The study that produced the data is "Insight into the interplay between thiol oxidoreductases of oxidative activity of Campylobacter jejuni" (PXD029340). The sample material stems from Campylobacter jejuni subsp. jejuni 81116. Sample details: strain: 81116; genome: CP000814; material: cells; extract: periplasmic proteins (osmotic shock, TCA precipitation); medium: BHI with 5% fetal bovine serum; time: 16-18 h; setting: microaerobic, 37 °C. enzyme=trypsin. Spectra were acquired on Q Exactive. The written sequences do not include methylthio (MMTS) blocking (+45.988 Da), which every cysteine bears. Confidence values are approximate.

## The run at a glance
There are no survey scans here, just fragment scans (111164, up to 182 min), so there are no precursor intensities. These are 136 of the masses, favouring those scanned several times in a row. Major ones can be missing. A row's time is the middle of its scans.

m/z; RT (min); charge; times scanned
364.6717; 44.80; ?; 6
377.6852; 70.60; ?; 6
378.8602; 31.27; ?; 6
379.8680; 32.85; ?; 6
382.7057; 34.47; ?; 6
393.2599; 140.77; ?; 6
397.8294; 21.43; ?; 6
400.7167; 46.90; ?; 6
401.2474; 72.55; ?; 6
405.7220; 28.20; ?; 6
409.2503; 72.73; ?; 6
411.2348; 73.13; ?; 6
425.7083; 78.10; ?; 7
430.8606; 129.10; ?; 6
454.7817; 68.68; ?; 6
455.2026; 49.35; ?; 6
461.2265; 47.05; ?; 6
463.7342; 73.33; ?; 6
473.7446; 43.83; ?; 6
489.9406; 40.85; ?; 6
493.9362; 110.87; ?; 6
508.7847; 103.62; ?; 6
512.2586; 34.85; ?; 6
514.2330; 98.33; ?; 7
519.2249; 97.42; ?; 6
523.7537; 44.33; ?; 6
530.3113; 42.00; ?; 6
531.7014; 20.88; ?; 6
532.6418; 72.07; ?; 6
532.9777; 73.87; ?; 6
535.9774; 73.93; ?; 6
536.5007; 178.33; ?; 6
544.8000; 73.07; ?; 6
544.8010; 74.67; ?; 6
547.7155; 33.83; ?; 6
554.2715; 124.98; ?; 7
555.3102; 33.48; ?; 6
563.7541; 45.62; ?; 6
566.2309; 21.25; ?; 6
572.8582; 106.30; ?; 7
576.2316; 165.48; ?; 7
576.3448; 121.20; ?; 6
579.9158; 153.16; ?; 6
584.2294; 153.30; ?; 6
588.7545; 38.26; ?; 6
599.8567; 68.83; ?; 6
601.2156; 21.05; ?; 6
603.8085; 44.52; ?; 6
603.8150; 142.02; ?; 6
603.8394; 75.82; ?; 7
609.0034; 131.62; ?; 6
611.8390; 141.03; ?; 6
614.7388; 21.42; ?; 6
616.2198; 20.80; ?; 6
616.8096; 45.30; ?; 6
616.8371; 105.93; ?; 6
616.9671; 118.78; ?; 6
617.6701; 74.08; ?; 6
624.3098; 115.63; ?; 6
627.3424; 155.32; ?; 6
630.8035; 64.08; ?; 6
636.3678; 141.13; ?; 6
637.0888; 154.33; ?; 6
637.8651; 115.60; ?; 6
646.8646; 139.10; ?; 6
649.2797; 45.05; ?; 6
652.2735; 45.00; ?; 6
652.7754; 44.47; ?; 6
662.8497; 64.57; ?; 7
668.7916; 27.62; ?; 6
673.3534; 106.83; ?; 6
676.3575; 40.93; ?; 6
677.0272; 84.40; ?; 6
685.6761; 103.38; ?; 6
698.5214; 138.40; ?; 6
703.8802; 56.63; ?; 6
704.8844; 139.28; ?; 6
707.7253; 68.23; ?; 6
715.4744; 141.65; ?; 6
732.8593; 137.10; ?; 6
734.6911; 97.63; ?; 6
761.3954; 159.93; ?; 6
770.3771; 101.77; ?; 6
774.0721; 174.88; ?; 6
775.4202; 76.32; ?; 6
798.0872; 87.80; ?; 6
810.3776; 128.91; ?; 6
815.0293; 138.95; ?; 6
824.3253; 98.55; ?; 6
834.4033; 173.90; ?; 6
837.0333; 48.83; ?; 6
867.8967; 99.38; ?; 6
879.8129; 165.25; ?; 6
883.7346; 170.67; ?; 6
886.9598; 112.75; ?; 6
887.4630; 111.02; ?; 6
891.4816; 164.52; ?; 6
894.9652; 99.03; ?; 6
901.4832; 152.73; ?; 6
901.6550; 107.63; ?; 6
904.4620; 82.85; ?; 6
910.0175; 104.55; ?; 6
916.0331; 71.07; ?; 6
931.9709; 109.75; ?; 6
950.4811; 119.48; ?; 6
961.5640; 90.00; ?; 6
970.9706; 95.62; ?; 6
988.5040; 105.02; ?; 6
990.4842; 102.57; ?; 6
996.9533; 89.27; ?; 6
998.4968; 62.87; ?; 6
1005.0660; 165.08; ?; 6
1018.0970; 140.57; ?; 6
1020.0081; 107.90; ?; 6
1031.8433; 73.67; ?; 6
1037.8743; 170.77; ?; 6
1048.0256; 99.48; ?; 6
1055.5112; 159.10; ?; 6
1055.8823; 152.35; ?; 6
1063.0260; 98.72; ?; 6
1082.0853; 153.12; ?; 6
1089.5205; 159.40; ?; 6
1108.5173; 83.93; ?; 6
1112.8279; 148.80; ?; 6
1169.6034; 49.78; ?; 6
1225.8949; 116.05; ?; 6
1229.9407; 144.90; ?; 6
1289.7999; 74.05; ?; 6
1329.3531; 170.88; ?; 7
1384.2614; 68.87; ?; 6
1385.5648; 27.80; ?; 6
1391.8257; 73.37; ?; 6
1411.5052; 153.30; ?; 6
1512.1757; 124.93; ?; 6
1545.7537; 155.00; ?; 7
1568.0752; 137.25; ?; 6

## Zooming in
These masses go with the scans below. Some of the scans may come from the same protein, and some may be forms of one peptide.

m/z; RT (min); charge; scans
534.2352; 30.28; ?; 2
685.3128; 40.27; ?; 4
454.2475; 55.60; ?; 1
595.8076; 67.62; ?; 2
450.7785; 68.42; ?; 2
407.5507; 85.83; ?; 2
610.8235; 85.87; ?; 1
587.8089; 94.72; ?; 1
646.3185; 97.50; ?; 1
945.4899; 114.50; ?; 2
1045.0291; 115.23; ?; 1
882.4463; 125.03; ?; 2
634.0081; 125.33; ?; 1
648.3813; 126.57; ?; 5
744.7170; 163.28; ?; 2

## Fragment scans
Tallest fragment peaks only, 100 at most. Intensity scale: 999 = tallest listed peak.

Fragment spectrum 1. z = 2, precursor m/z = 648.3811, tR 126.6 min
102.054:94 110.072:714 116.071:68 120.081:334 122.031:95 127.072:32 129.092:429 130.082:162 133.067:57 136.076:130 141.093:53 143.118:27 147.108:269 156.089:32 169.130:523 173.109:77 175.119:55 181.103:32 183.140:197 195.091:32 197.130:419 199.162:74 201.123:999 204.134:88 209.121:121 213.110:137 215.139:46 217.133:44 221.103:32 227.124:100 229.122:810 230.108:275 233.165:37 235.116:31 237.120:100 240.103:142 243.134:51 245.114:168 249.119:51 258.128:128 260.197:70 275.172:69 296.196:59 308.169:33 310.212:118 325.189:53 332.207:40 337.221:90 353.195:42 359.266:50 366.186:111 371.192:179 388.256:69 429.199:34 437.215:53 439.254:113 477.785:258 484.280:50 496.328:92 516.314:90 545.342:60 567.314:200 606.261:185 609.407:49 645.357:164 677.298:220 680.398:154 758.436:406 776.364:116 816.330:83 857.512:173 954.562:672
Fragment assignments: y2 +QK (275.17), y3 +I (388.26), y4 +Q (516.31), y5 +E (645.36), y6 +L (758.44), y7 +V (857.51), y8 +P (954.56), y8++ (477.79), b4 (439.25), a2 (201.12), internal LPV (310.21), internal LEQ (371.19), internal LEQI (484.28), internal PVLEQ (567.31), internal PVLEQI (680.40), Imm-E (102.05)
Best candidate: DLLPVLEQIQK
How sure: 99%
Runners-up: -

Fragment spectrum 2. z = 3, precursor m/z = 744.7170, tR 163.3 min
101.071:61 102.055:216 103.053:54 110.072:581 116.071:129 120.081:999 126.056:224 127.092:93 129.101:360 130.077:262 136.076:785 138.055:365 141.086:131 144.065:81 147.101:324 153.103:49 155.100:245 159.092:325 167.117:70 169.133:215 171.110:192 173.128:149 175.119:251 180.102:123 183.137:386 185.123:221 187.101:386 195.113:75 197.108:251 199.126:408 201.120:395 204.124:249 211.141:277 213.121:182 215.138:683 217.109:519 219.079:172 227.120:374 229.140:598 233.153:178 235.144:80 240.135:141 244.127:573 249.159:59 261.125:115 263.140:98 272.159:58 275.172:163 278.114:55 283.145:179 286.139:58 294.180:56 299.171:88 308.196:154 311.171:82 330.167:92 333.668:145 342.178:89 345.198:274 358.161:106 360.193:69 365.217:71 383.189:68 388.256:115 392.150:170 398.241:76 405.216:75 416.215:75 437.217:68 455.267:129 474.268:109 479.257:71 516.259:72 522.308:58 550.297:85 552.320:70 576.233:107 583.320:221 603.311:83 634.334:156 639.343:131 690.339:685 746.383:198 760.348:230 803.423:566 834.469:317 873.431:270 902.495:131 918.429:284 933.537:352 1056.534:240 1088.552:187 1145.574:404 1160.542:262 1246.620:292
Fragment assignments: y1 +R (175.12), y4 +ELG (474.27), y5 +E (603.31), y6 +S (690.34), y7 +I (803.42), y8 +V (902.50), y10 +GE (1088.55), y11 +G (1145.57), y12 +T (1246.62), y18+++ (634.33), b2 +AM(ox) (219.08), b5 +LED (576.23), b7 +IA (760.35), b8 +I (873.43), Imm-E (102.06)
Best candidate: AM(ox)LEDIAILTGGEVISEELGR
How sure: 99%
Runners-up: -

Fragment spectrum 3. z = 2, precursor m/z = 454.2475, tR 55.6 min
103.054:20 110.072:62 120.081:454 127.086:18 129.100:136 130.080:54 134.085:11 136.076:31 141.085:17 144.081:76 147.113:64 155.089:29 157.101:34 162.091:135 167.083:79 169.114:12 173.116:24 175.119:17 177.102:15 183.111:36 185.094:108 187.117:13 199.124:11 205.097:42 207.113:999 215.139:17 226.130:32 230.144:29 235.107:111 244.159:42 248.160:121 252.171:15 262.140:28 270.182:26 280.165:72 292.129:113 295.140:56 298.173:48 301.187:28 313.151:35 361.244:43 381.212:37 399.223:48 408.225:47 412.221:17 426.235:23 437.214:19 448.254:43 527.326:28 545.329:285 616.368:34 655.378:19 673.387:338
Fragment assignments: y1 +K (147.11), y2 +T (248.16), y3 +I (361.24), y5 +PS (545.33), y6 +A (616.37), y7 +G (673.39), b2 +SF (235.11), b3 +G (292.13), y7-H2O (655.38), a2 (207.11), internal FG-CO (177.10), internal FG (205.10), internal IT (215.14), internal GAPS (313.15), internal PSIT (399.22), Imm-F (120.08)
Best candidate: SFGAPSITK
How sure: 99%
Runners-up: -

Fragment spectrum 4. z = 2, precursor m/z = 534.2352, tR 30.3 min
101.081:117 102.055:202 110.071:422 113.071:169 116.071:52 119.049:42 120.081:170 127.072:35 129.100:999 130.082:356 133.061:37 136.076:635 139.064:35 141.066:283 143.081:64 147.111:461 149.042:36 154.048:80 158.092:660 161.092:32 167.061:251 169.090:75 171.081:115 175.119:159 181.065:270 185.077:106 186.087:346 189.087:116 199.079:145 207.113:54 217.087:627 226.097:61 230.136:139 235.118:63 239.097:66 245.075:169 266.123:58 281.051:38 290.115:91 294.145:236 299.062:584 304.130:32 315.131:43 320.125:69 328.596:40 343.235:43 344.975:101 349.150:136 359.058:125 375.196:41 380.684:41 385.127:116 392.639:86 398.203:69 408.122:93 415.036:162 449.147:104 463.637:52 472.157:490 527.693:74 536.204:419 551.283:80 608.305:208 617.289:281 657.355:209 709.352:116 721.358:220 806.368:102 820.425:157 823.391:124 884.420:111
Fragment assignments: y1 +K (147.11), y5 (551.28), y6 +G (608.31), y7 +T (709.35), y8 +N (823.39), b2 +DE (245.08), y1-H2O (129.10), y8-NH3 (806.37), Imm-E (102.06), Imm-F (120.08)
Best candidate: DENTGFDAAK
How sure: 85%
Runners-up: -

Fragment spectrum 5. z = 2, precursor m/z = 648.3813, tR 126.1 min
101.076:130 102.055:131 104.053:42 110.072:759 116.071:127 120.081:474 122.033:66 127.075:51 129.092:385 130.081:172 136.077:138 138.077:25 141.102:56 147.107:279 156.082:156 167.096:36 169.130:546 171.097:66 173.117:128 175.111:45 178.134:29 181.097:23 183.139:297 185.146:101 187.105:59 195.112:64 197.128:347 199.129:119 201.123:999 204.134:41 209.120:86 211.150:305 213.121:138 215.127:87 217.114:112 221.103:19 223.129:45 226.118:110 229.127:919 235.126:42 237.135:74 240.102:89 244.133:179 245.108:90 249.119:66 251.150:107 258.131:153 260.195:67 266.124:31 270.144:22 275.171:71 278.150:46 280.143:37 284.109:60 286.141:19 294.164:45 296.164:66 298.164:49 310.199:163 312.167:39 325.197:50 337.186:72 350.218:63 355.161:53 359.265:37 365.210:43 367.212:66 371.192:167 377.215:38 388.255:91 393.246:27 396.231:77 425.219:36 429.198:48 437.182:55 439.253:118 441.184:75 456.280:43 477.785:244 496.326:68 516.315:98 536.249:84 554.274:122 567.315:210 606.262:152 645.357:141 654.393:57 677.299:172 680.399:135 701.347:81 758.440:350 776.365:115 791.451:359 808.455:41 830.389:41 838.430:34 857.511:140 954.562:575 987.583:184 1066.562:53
The same precursor as scan 1. Shared peaks include scan 1's y2, y3, y4, y5, y6, y7, y8 and y8++.
Fragment assignments: y2 +QK (275.17), y3 +I (388.26), y4 +Q (516.32), y5 +E (645.36), y6 +L (758.44), y7 +V (857.51), y8 +P (954.56), y8++ (477.79), b4 (439.25), a2 (201.12), internal LEQ (371.19), internal PVLEQ (567.32), internal PVLEQI (680.40), Imm-E (102.06)
Best candidate: DLLPVLEQIQK
How sure: 99%
Runners-up: -

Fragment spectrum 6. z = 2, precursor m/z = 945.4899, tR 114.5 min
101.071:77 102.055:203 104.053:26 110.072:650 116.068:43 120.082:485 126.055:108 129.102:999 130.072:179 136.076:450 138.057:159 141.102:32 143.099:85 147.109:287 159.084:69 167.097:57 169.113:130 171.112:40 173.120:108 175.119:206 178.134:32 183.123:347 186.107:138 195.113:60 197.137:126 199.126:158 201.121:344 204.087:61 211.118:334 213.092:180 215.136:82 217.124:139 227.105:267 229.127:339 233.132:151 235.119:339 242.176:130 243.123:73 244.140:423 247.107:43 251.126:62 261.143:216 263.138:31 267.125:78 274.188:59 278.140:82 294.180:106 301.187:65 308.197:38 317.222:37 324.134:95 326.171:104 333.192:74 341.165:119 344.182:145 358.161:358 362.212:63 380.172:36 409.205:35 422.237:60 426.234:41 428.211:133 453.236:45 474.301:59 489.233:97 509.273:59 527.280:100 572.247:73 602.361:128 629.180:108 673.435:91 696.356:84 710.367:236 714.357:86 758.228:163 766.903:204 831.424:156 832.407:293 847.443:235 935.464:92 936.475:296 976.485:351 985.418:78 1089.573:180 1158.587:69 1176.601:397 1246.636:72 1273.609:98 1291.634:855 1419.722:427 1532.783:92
Fragment assignments: y1 +R (175.12), y2 +V (274.19), y4 +SL (474.30), y6 +GA (602.36), y8 +NM (847.44), y9 +E (976.49), y10 +L (1089.57), y11 +S (1176.60), y12 +D (1291.63), y13 +K (1419.72), y13++ (710.37), y14 +L (1532.78), y14++ (766.90), y15++ +E (831.42), b3 +EVE (358.16), b6 +LKD (714.36), y11-H2O (1158.59), y12-H2O (1273.61), b4-H2O (453.24), b6-H2O (696.36), a1 (102.06), a2 (201.12), parent-H2O++ (936.48), Imm-M (104.05)
Best candidate: EVELKDSLENMGASLVR
How sure: 90%
Runners-up: -

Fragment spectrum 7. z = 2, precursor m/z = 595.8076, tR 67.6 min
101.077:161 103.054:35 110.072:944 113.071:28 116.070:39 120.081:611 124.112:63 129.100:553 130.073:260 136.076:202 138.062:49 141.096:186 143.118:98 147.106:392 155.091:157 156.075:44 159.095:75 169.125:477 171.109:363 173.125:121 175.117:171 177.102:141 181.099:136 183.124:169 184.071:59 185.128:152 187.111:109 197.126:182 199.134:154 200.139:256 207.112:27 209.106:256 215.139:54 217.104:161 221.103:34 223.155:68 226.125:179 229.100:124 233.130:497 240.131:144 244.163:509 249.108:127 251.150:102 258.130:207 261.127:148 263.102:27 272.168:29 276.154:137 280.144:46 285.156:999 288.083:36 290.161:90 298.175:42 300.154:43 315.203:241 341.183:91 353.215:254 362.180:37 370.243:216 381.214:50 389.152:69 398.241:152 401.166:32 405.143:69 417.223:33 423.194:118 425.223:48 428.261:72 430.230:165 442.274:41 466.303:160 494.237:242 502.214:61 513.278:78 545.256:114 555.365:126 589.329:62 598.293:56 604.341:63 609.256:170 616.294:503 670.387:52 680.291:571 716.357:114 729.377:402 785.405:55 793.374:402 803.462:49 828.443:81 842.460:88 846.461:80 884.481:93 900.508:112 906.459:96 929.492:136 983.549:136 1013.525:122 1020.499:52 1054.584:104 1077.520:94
Fragment assignments: y2 +EK (276.15), y3 +M(ox) (423.19), y4 +A (494.24), y5 +D (609.26), y6 +A (680.29), y7 +I (793.37), y8 +L (906.46), y9 +N (1020.50), y10 +G (1077.52), b3 +IGN (285.16), b4 +L (398.24), y4-CH4SO (430.23), y5-CH4SO (545.26), y6-CH4SO (616.29), y7-CH4SO (729.38), y8-CH4SO (842.46), y10-CH4SO (1013.53), b4-NH3 (381.21), a2 (143.12), a4 (370.24)
Best candidate: IGNLIADAM(ox)EK
How sure: 99%
Runners-up: -

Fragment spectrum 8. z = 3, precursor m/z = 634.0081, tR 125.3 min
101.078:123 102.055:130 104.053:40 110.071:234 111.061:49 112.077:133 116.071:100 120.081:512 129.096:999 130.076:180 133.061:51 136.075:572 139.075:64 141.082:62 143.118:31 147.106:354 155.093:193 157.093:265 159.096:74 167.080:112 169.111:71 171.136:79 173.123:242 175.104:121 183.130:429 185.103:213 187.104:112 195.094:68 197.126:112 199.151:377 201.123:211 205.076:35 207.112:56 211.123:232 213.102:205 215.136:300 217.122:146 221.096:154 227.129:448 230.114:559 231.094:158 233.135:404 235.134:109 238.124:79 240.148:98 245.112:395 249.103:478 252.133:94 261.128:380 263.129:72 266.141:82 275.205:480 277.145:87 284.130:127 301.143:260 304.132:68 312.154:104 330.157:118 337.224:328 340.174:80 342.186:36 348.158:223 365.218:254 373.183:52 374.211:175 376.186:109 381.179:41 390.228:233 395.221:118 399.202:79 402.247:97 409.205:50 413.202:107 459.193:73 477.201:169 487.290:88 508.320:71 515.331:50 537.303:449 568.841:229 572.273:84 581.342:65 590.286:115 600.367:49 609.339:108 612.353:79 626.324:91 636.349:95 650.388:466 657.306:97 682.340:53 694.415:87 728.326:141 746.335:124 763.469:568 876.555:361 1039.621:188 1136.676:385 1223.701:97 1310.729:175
Fragment assignments: y2 +KK (275.21), y3 +D (390.23), y4 +F (537.30), y5 +L (650.39), y6 +L (763.47), y7 +I (876.56), y8 +Y (1039.62), y9 +P (1136.68), y9++ (568.84), y10 +S (1223.70), y10++ (612.35), y11 +S (1310.73), b3 +M(ox)TV (348.16), b4 +E (477.20), b5 +L (590.29), y3-NH3++ (187.10), b4-CH4SO (413.20), b4-H2O (459.19), b5-H2O (572.27), b7-H2O (746.34), a2 (221.10), internal LFD (376.19), internal PYIL (487.29), Imm-E (102.06), Imm-M (104.05), Imm-F (120.08), Imm-Y (136.08)
Best candidate: M(ox)TVELSSPYILLFDKK
How sure: 99%
Runners-up: -

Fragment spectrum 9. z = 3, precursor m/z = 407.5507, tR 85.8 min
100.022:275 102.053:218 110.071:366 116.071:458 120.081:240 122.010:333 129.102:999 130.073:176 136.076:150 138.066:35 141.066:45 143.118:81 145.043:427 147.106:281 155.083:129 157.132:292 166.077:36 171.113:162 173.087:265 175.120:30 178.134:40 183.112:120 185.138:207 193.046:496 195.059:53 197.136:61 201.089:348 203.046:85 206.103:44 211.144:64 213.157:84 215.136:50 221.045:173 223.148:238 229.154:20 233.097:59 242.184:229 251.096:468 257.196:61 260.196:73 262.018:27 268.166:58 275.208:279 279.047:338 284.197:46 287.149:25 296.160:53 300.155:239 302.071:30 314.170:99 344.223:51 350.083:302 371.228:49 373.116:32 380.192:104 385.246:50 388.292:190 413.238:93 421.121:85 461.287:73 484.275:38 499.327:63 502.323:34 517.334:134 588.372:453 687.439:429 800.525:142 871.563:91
Fragment assignments: y2 +KK (275.21), y3 +L (388.29), y4 +E (517.33), y5 +A (588.37), y6 +V (687.44), y6++ (344.22), y7 +I (800.53), y8 +A (871.56), b3 +ACE (350.08), b4 +A (421.12), y1-H2O (129.10), y2-H2O (257.20), y4-H2O (499.33), a2 (193.05), internal AIV (284.20), internal EAI-H2O (296.16), internal VAE (300.16), internal EAI (314.17), internal ELK (371.23), internal EAIV (413.24)
Best candidate: ACEAIVAELKK
How sure: 99%
Runners-up: -

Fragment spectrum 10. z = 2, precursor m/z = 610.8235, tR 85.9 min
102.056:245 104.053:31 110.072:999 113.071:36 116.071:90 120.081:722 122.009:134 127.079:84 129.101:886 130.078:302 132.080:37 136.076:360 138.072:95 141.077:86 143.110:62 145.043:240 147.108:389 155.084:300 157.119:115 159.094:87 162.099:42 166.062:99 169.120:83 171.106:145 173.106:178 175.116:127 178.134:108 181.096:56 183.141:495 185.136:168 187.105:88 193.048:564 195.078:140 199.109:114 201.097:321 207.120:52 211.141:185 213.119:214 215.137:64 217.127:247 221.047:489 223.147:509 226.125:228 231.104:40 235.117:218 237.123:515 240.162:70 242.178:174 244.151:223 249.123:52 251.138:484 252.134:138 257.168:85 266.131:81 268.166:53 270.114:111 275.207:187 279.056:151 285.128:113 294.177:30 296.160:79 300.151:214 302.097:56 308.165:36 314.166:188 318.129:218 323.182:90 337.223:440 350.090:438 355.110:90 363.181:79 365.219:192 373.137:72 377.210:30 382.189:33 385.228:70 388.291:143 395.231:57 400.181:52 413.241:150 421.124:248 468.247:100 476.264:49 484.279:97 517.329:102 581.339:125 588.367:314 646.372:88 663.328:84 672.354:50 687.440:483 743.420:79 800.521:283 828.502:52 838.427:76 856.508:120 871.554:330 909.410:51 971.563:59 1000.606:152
Same neutral mass as scan 9, in a different charge state and at about the same time. The peaks in common include that scan's b4, y2, y3, y4, y5, y6, y7 and y8.
Fragment assignments: y2 +KK (275.21), y3 +L (388.29), y4 +E (517.33), y5 +A (588.37), y6 +V (687.44), y7 +I (800.52), y8 +A (871.55), y9 +E (1000.61), b3 +ACE (350.09), b4 +A (421.12), y1-H2O (129.10), a2 (193.05), Imm-E (102.06)
Best candidate: ACEAIVAELKK
How sure: 99%
Runners-up: -

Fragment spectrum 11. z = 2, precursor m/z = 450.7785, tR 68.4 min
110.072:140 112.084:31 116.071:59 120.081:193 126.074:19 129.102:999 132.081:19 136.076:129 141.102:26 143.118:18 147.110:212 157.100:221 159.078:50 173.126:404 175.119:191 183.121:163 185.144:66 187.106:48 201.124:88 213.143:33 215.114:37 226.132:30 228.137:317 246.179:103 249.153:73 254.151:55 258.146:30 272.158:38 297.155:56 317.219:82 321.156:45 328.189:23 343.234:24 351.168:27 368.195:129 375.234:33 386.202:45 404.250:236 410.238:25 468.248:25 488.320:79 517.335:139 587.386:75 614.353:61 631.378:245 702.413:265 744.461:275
Fragment assignments: y1 +K (147.11), y2 +V (246.18), y3 +A (317.22), y4 +S (404.25), y5 +I (517.34), y6 +N (631.38), y7 +L (744.46), y6-NH3 (614.35), a2 (129.10), internal SA (159.08), internal IS (201.12), internal LN (228.14), internal ISA-H2O (254.15), internal SAV (258.15), internal ISA (272.16), internal NISA (386.20)
Best candidate: GVLNISAVK
How sure: 99%
Runners-up: -

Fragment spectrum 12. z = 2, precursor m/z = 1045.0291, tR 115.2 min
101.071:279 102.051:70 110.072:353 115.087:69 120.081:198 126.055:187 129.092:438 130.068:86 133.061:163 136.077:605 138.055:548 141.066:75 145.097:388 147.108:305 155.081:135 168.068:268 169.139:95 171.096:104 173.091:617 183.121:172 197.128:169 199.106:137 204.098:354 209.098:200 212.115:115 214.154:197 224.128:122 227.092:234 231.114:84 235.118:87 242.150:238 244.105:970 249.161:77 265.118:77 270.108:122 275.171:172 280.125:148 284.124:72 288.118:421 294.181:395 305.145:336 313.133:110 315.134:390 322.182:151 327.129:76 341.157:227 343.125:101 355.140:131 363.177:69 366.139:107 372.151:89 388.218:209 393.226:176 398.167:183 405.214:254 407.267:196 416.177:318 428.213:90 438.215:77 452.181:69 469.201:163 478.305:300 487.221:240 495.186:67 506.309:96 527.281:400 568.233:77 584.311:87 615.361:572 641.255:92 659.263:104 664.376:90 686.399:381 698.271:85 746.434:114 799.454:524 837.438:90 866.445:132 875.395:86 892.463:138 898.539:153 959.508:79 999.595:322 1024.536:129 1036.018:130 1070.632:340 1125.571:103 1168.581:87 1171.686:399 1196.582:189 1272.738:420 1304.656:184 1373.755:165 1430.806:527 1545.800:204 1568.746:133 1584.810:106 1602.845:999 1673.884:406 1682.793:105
Fragment assignments: y2 +FK (294.18), y3 +I (407.27), y4 +A (478.31), y5 +H (615.36), y6 +A (686.40), y8 +VL (898.54), y9 +T (999.60), y10 +A (1070.63), y11 +T (1171.69), y12 +T (1272.74), y13 +T (1373.76), y14 +G (1430.81), y15 +D (1545.80), y16 +G (1602.85), y17 +A (1673.88), y17++ (837.44), b2 +TA (173.09), b3 +D (288.12), b4 +Q (416.18), b5 +A (487.22), b7 +GD (659.26), b18 (1682.79), y16-H2O (1584.81), y18-H2O++ (892.46), b2-H2O (155.08), b3-H2O (270.11), b4-H2O (398.17), b5-H2O (469.20), b7-H2O (641.26), b8-H2O (698.27), a2 (145.10), parent-H2O++ (1036.02), internal DQAG (372.15), internal LAHA (393.23), Imm-Q (101.07), Imm-H (110.07), Imm-F (120.08)
Best candidate: TADQAGDGTTTATVLAHAIFK
How sure: 99%
Runners-up: -

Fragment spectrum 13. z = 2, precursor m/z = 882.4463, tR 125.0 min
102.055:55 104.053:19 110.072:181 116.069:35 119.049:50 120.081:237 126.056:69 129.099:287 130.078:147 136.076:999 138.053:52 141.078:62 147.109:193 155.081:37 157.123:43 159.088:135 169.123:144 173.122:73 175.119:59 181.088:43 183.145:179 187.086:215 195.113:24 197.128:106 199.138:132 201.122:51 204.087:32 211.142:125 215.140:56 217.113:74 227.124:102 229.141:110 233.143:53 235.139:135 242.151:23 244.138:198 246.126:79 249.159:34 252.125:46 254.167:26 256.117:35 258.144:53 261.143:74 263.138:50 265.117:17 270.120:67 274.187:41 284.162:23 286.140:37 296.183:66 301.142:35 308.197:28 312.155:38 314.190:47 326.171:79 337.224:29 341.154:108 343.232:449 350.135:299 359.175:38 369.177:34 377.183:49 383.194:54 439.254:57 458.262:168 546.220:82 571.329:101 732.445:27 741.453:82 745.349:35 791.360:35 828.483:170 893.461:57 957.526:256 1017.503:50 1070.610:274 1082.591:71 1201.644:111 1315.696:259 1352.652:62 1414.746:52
Fragment assignments: y3 +PVK (343.23), y4 +D (458.26), y7 +GII (741.45), y8 +S (828.48), y9 +E (957.53), y10 +L (1070.61), y11 +M (1201.64), y12 +N (1315.70), y13 +V (1414.75), b3 +GEY (350.14), b5-NH3 (546.22), internal SGI (258.14), internal DPV (312.16), internal IDP (326.17), internal NML (359.18), internal YVN (377.18), internal IIDP (439.25), Imm-E (102.06), Imm-M (104.05), Imm-Y (136.08)
Best candidate: GEYVNMLESGIIDPVK
How sure: 99%
Runners-up: -

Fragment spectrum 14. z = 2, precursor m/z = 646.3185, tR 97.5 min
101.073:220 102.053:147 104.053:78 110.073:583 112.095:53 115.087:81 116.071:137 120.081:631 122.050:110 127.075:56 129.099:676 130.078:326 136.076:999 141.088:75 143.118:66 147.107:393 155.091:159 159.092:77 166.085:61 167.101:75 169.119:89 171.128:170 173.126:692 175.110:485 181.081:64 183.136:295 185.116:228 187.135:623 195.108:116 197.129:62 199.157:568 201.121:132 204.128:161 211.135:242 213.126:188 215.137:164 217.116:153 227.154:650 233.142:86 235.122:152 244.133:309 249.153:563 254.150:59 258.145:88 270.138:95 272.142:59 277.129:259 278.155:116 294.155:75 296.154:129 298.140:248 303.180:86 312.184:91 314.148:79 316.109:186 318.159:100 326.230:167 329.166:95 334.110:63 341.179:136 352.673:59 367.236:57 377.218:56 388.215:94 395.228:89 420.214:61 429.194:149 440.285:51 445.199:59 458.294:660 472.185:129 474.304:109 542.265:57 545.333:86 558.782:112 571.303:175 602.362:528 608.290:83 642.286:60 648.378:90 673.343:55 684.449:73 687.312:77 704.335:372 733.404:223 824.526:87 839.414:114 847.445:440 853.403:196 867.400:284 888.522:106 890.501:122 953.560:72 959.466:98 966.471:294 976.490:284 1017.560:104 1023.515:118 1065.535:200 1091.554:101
Relative to scan 6, the neutral mass is about 598.34 Da lighter. Recurring here: scan 6's y4, y6, y8 and y9.
Fragment assignments: y4 (474.30), y6 +GA (602.36), y7 +M (733.40), y8 +N (847.45), y9 +E (976.49), y9-NH3 (959.47), b3-H2O (298.14), Imm-M (104.05)
Best candidate: DSLENMGASLVR
How sure: 90%
Runners-up: -

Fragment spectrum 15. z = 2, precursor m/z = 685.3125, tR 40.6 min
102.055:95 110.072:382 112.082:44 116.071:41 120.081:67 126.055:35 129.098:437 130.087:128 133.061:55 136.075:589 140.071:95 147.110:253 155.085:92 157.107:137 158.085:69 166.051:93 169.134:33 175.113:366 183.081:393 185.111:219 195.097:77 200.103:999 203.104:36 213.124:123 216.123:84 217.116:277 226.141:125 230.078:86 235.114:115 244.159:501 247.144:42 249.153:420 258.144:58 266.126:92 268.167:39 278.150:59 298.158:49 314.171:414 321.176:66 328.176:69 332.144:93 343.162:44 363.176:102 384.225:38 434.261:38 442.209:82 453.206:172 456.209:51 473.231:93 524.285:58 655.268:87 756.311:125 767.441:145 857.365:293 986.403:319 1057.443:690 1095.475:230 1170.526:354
Fragment assignments: y3 +YDR (453.21), y5 +SD (655.27), y6 +T (756.31), y7 +T (857.37), y8 +E (986.40), y9 +A (1057.44), y10 +I (1170.53), b2 +AQ (200.10), b4 +IA (384.23), y1-H2O (157.11), internal IAE (314.17), internal ETT (332.14), Imm-E (102.06), Imm-Y (136.08)
Best candidate: AQIAETTSDYDR
How sure: 99%
Runners-up: -

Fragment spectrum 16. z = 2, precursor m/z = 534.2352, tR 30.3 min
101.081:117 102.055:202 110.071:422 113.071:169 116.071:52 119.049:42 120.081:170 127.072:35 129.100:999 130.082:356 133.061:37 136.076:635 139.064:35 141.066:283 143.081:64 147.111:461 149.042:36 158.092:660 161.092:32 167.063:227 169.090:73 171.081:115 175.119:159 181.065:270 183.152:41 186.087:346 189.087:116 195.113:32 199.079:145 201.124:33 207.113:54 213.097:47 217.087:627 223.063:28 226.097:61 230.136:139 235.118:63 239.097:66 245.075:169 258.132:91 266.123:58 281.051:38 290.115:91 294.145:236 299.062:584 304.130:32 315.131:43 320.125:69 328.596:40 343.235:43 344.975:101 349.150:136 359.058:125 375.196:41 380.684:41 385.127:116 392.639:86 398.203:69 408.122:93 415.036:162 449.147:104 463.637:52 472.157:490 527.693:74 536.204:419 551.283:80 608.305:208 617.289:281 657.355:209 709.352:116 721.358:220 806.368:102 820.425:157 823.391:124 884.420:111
The same precursor as scan 4 and at about the same time. The peaks in common include scan 4's b2, y1, y5, y6, y7 and y8.
Fragment assignments: y1 +K (147.11), y5 (551.28), y6 +G (608.31), y7 +T (709.35), y8 +N (823.39), b2 +DE (245.08), y1-H2O (129.10), y2-NH3 (201.12), y8-NH3 (806.37), Imm-E (102.06), Imm-F (120.08)
Best candidate: DENTGFDAAK
How sure: 85%
Runners-up: -

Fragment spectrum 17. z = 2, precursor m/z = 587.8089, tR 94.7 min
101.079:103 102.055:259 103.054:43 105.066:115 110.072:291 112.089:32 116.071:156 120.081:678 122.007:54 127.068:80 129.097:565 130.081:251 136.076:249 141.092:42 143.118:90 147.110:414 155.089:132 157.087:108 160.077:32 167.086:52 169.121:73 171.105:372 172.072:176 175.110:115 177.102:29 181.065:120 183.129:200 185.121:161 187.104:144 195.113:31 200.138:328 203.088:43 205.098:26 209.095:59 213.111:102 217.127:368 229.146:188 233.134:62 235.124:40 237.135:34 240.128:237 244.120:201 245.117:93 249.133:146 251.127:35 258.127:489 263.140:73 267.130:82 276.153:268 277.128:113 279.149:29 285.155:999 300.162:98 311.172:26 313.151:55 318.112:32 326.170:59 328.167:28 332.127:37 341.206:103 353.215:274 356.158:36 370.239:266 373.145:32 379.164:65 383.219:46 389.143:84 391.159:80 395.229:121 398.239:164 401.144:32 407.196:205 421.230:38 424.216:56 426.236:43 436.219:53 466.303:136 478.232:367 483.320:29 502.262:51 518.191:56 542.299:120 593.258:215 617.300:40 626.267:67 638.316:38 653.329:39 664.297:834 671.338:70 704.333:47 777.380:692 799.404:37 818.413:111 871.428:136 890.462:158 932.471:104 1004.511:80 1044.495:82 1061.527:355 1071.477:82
Relative to scan 7, the neutral mass is about 16.00 Da lighter. Recurring here: that scan's b3, b4 and y2. Shifted by that mass: scan 7's y3 to 407.20, y4 to 478.23, y5 to 593.26, y6 to 664.30, y7 to 777.38.
Fragment assignments: y1 +K (147.11), y2 +E (276.15), y3 +M (407.20), y4 +A (478.23), y5 +D (593.26), y6 +A (664.30), y7 +I (777.38), y8 +L (890.46), y9 +N (1004.51), y10 +G (1061.53), b3 +IGN (285.16), b4 +L (398.24), y10-NH3 (1044.50), a2 (143.12), internal DAM (318.11), internal AME (332.13), Imm-E (102.06)
Best candidate: IGNLIADAMEK
How sure: 99%
Runners-up: -

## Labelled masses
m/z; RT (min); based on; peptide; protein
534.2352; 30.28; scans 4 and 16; DENTGFDAAK; groEL
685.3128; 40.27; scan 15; AQIAETTSDYDR; groEL
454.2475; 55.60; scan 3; SFGAPSITK; groEL
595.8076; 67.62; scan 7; IGNLIADAM(ox)EK; groEL
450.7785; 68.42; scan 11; GVLNISAVK; groEL
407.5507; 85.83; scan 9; ACEAIVAELKK; groEL
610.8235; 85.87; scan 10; ACEAIVAELKK; groEL
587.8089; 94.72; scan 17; IGNLIADAMEK; groEL
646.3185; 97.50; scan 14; DSLENMGASLVR; groEL
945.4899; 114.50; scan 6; EVELKDSLENMGASLVR; groEL
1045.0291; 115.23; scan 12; TADQAGDGTTTATVLAHAIFK; groEL
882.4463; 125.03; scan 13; GEYVNMLESGIIDPVK; groEL
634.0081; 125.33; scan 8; M(ox)TVELSSPYILLFDKK; groEL
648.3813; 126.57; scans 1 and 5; DLLPVLEQIQK; groEL
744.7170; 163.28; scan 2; AM(ox)LEDIAILTGGEVISEELGR; groEL

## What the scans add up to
- Scans 1, 2, 3, 4, 5, 6, 7, 8, 9, 10, 11, 12, 13, 14, 15, 16 and 17: 13 peptides of Chaperonin GroEL (groEL, A8FMS6). These scans cover residues 42-50, 58-74, 80-100, 122-132, 157-167, 210-225, 231-241, 268-276, 286-306, 350-361 and 471-496 of its 545 residues.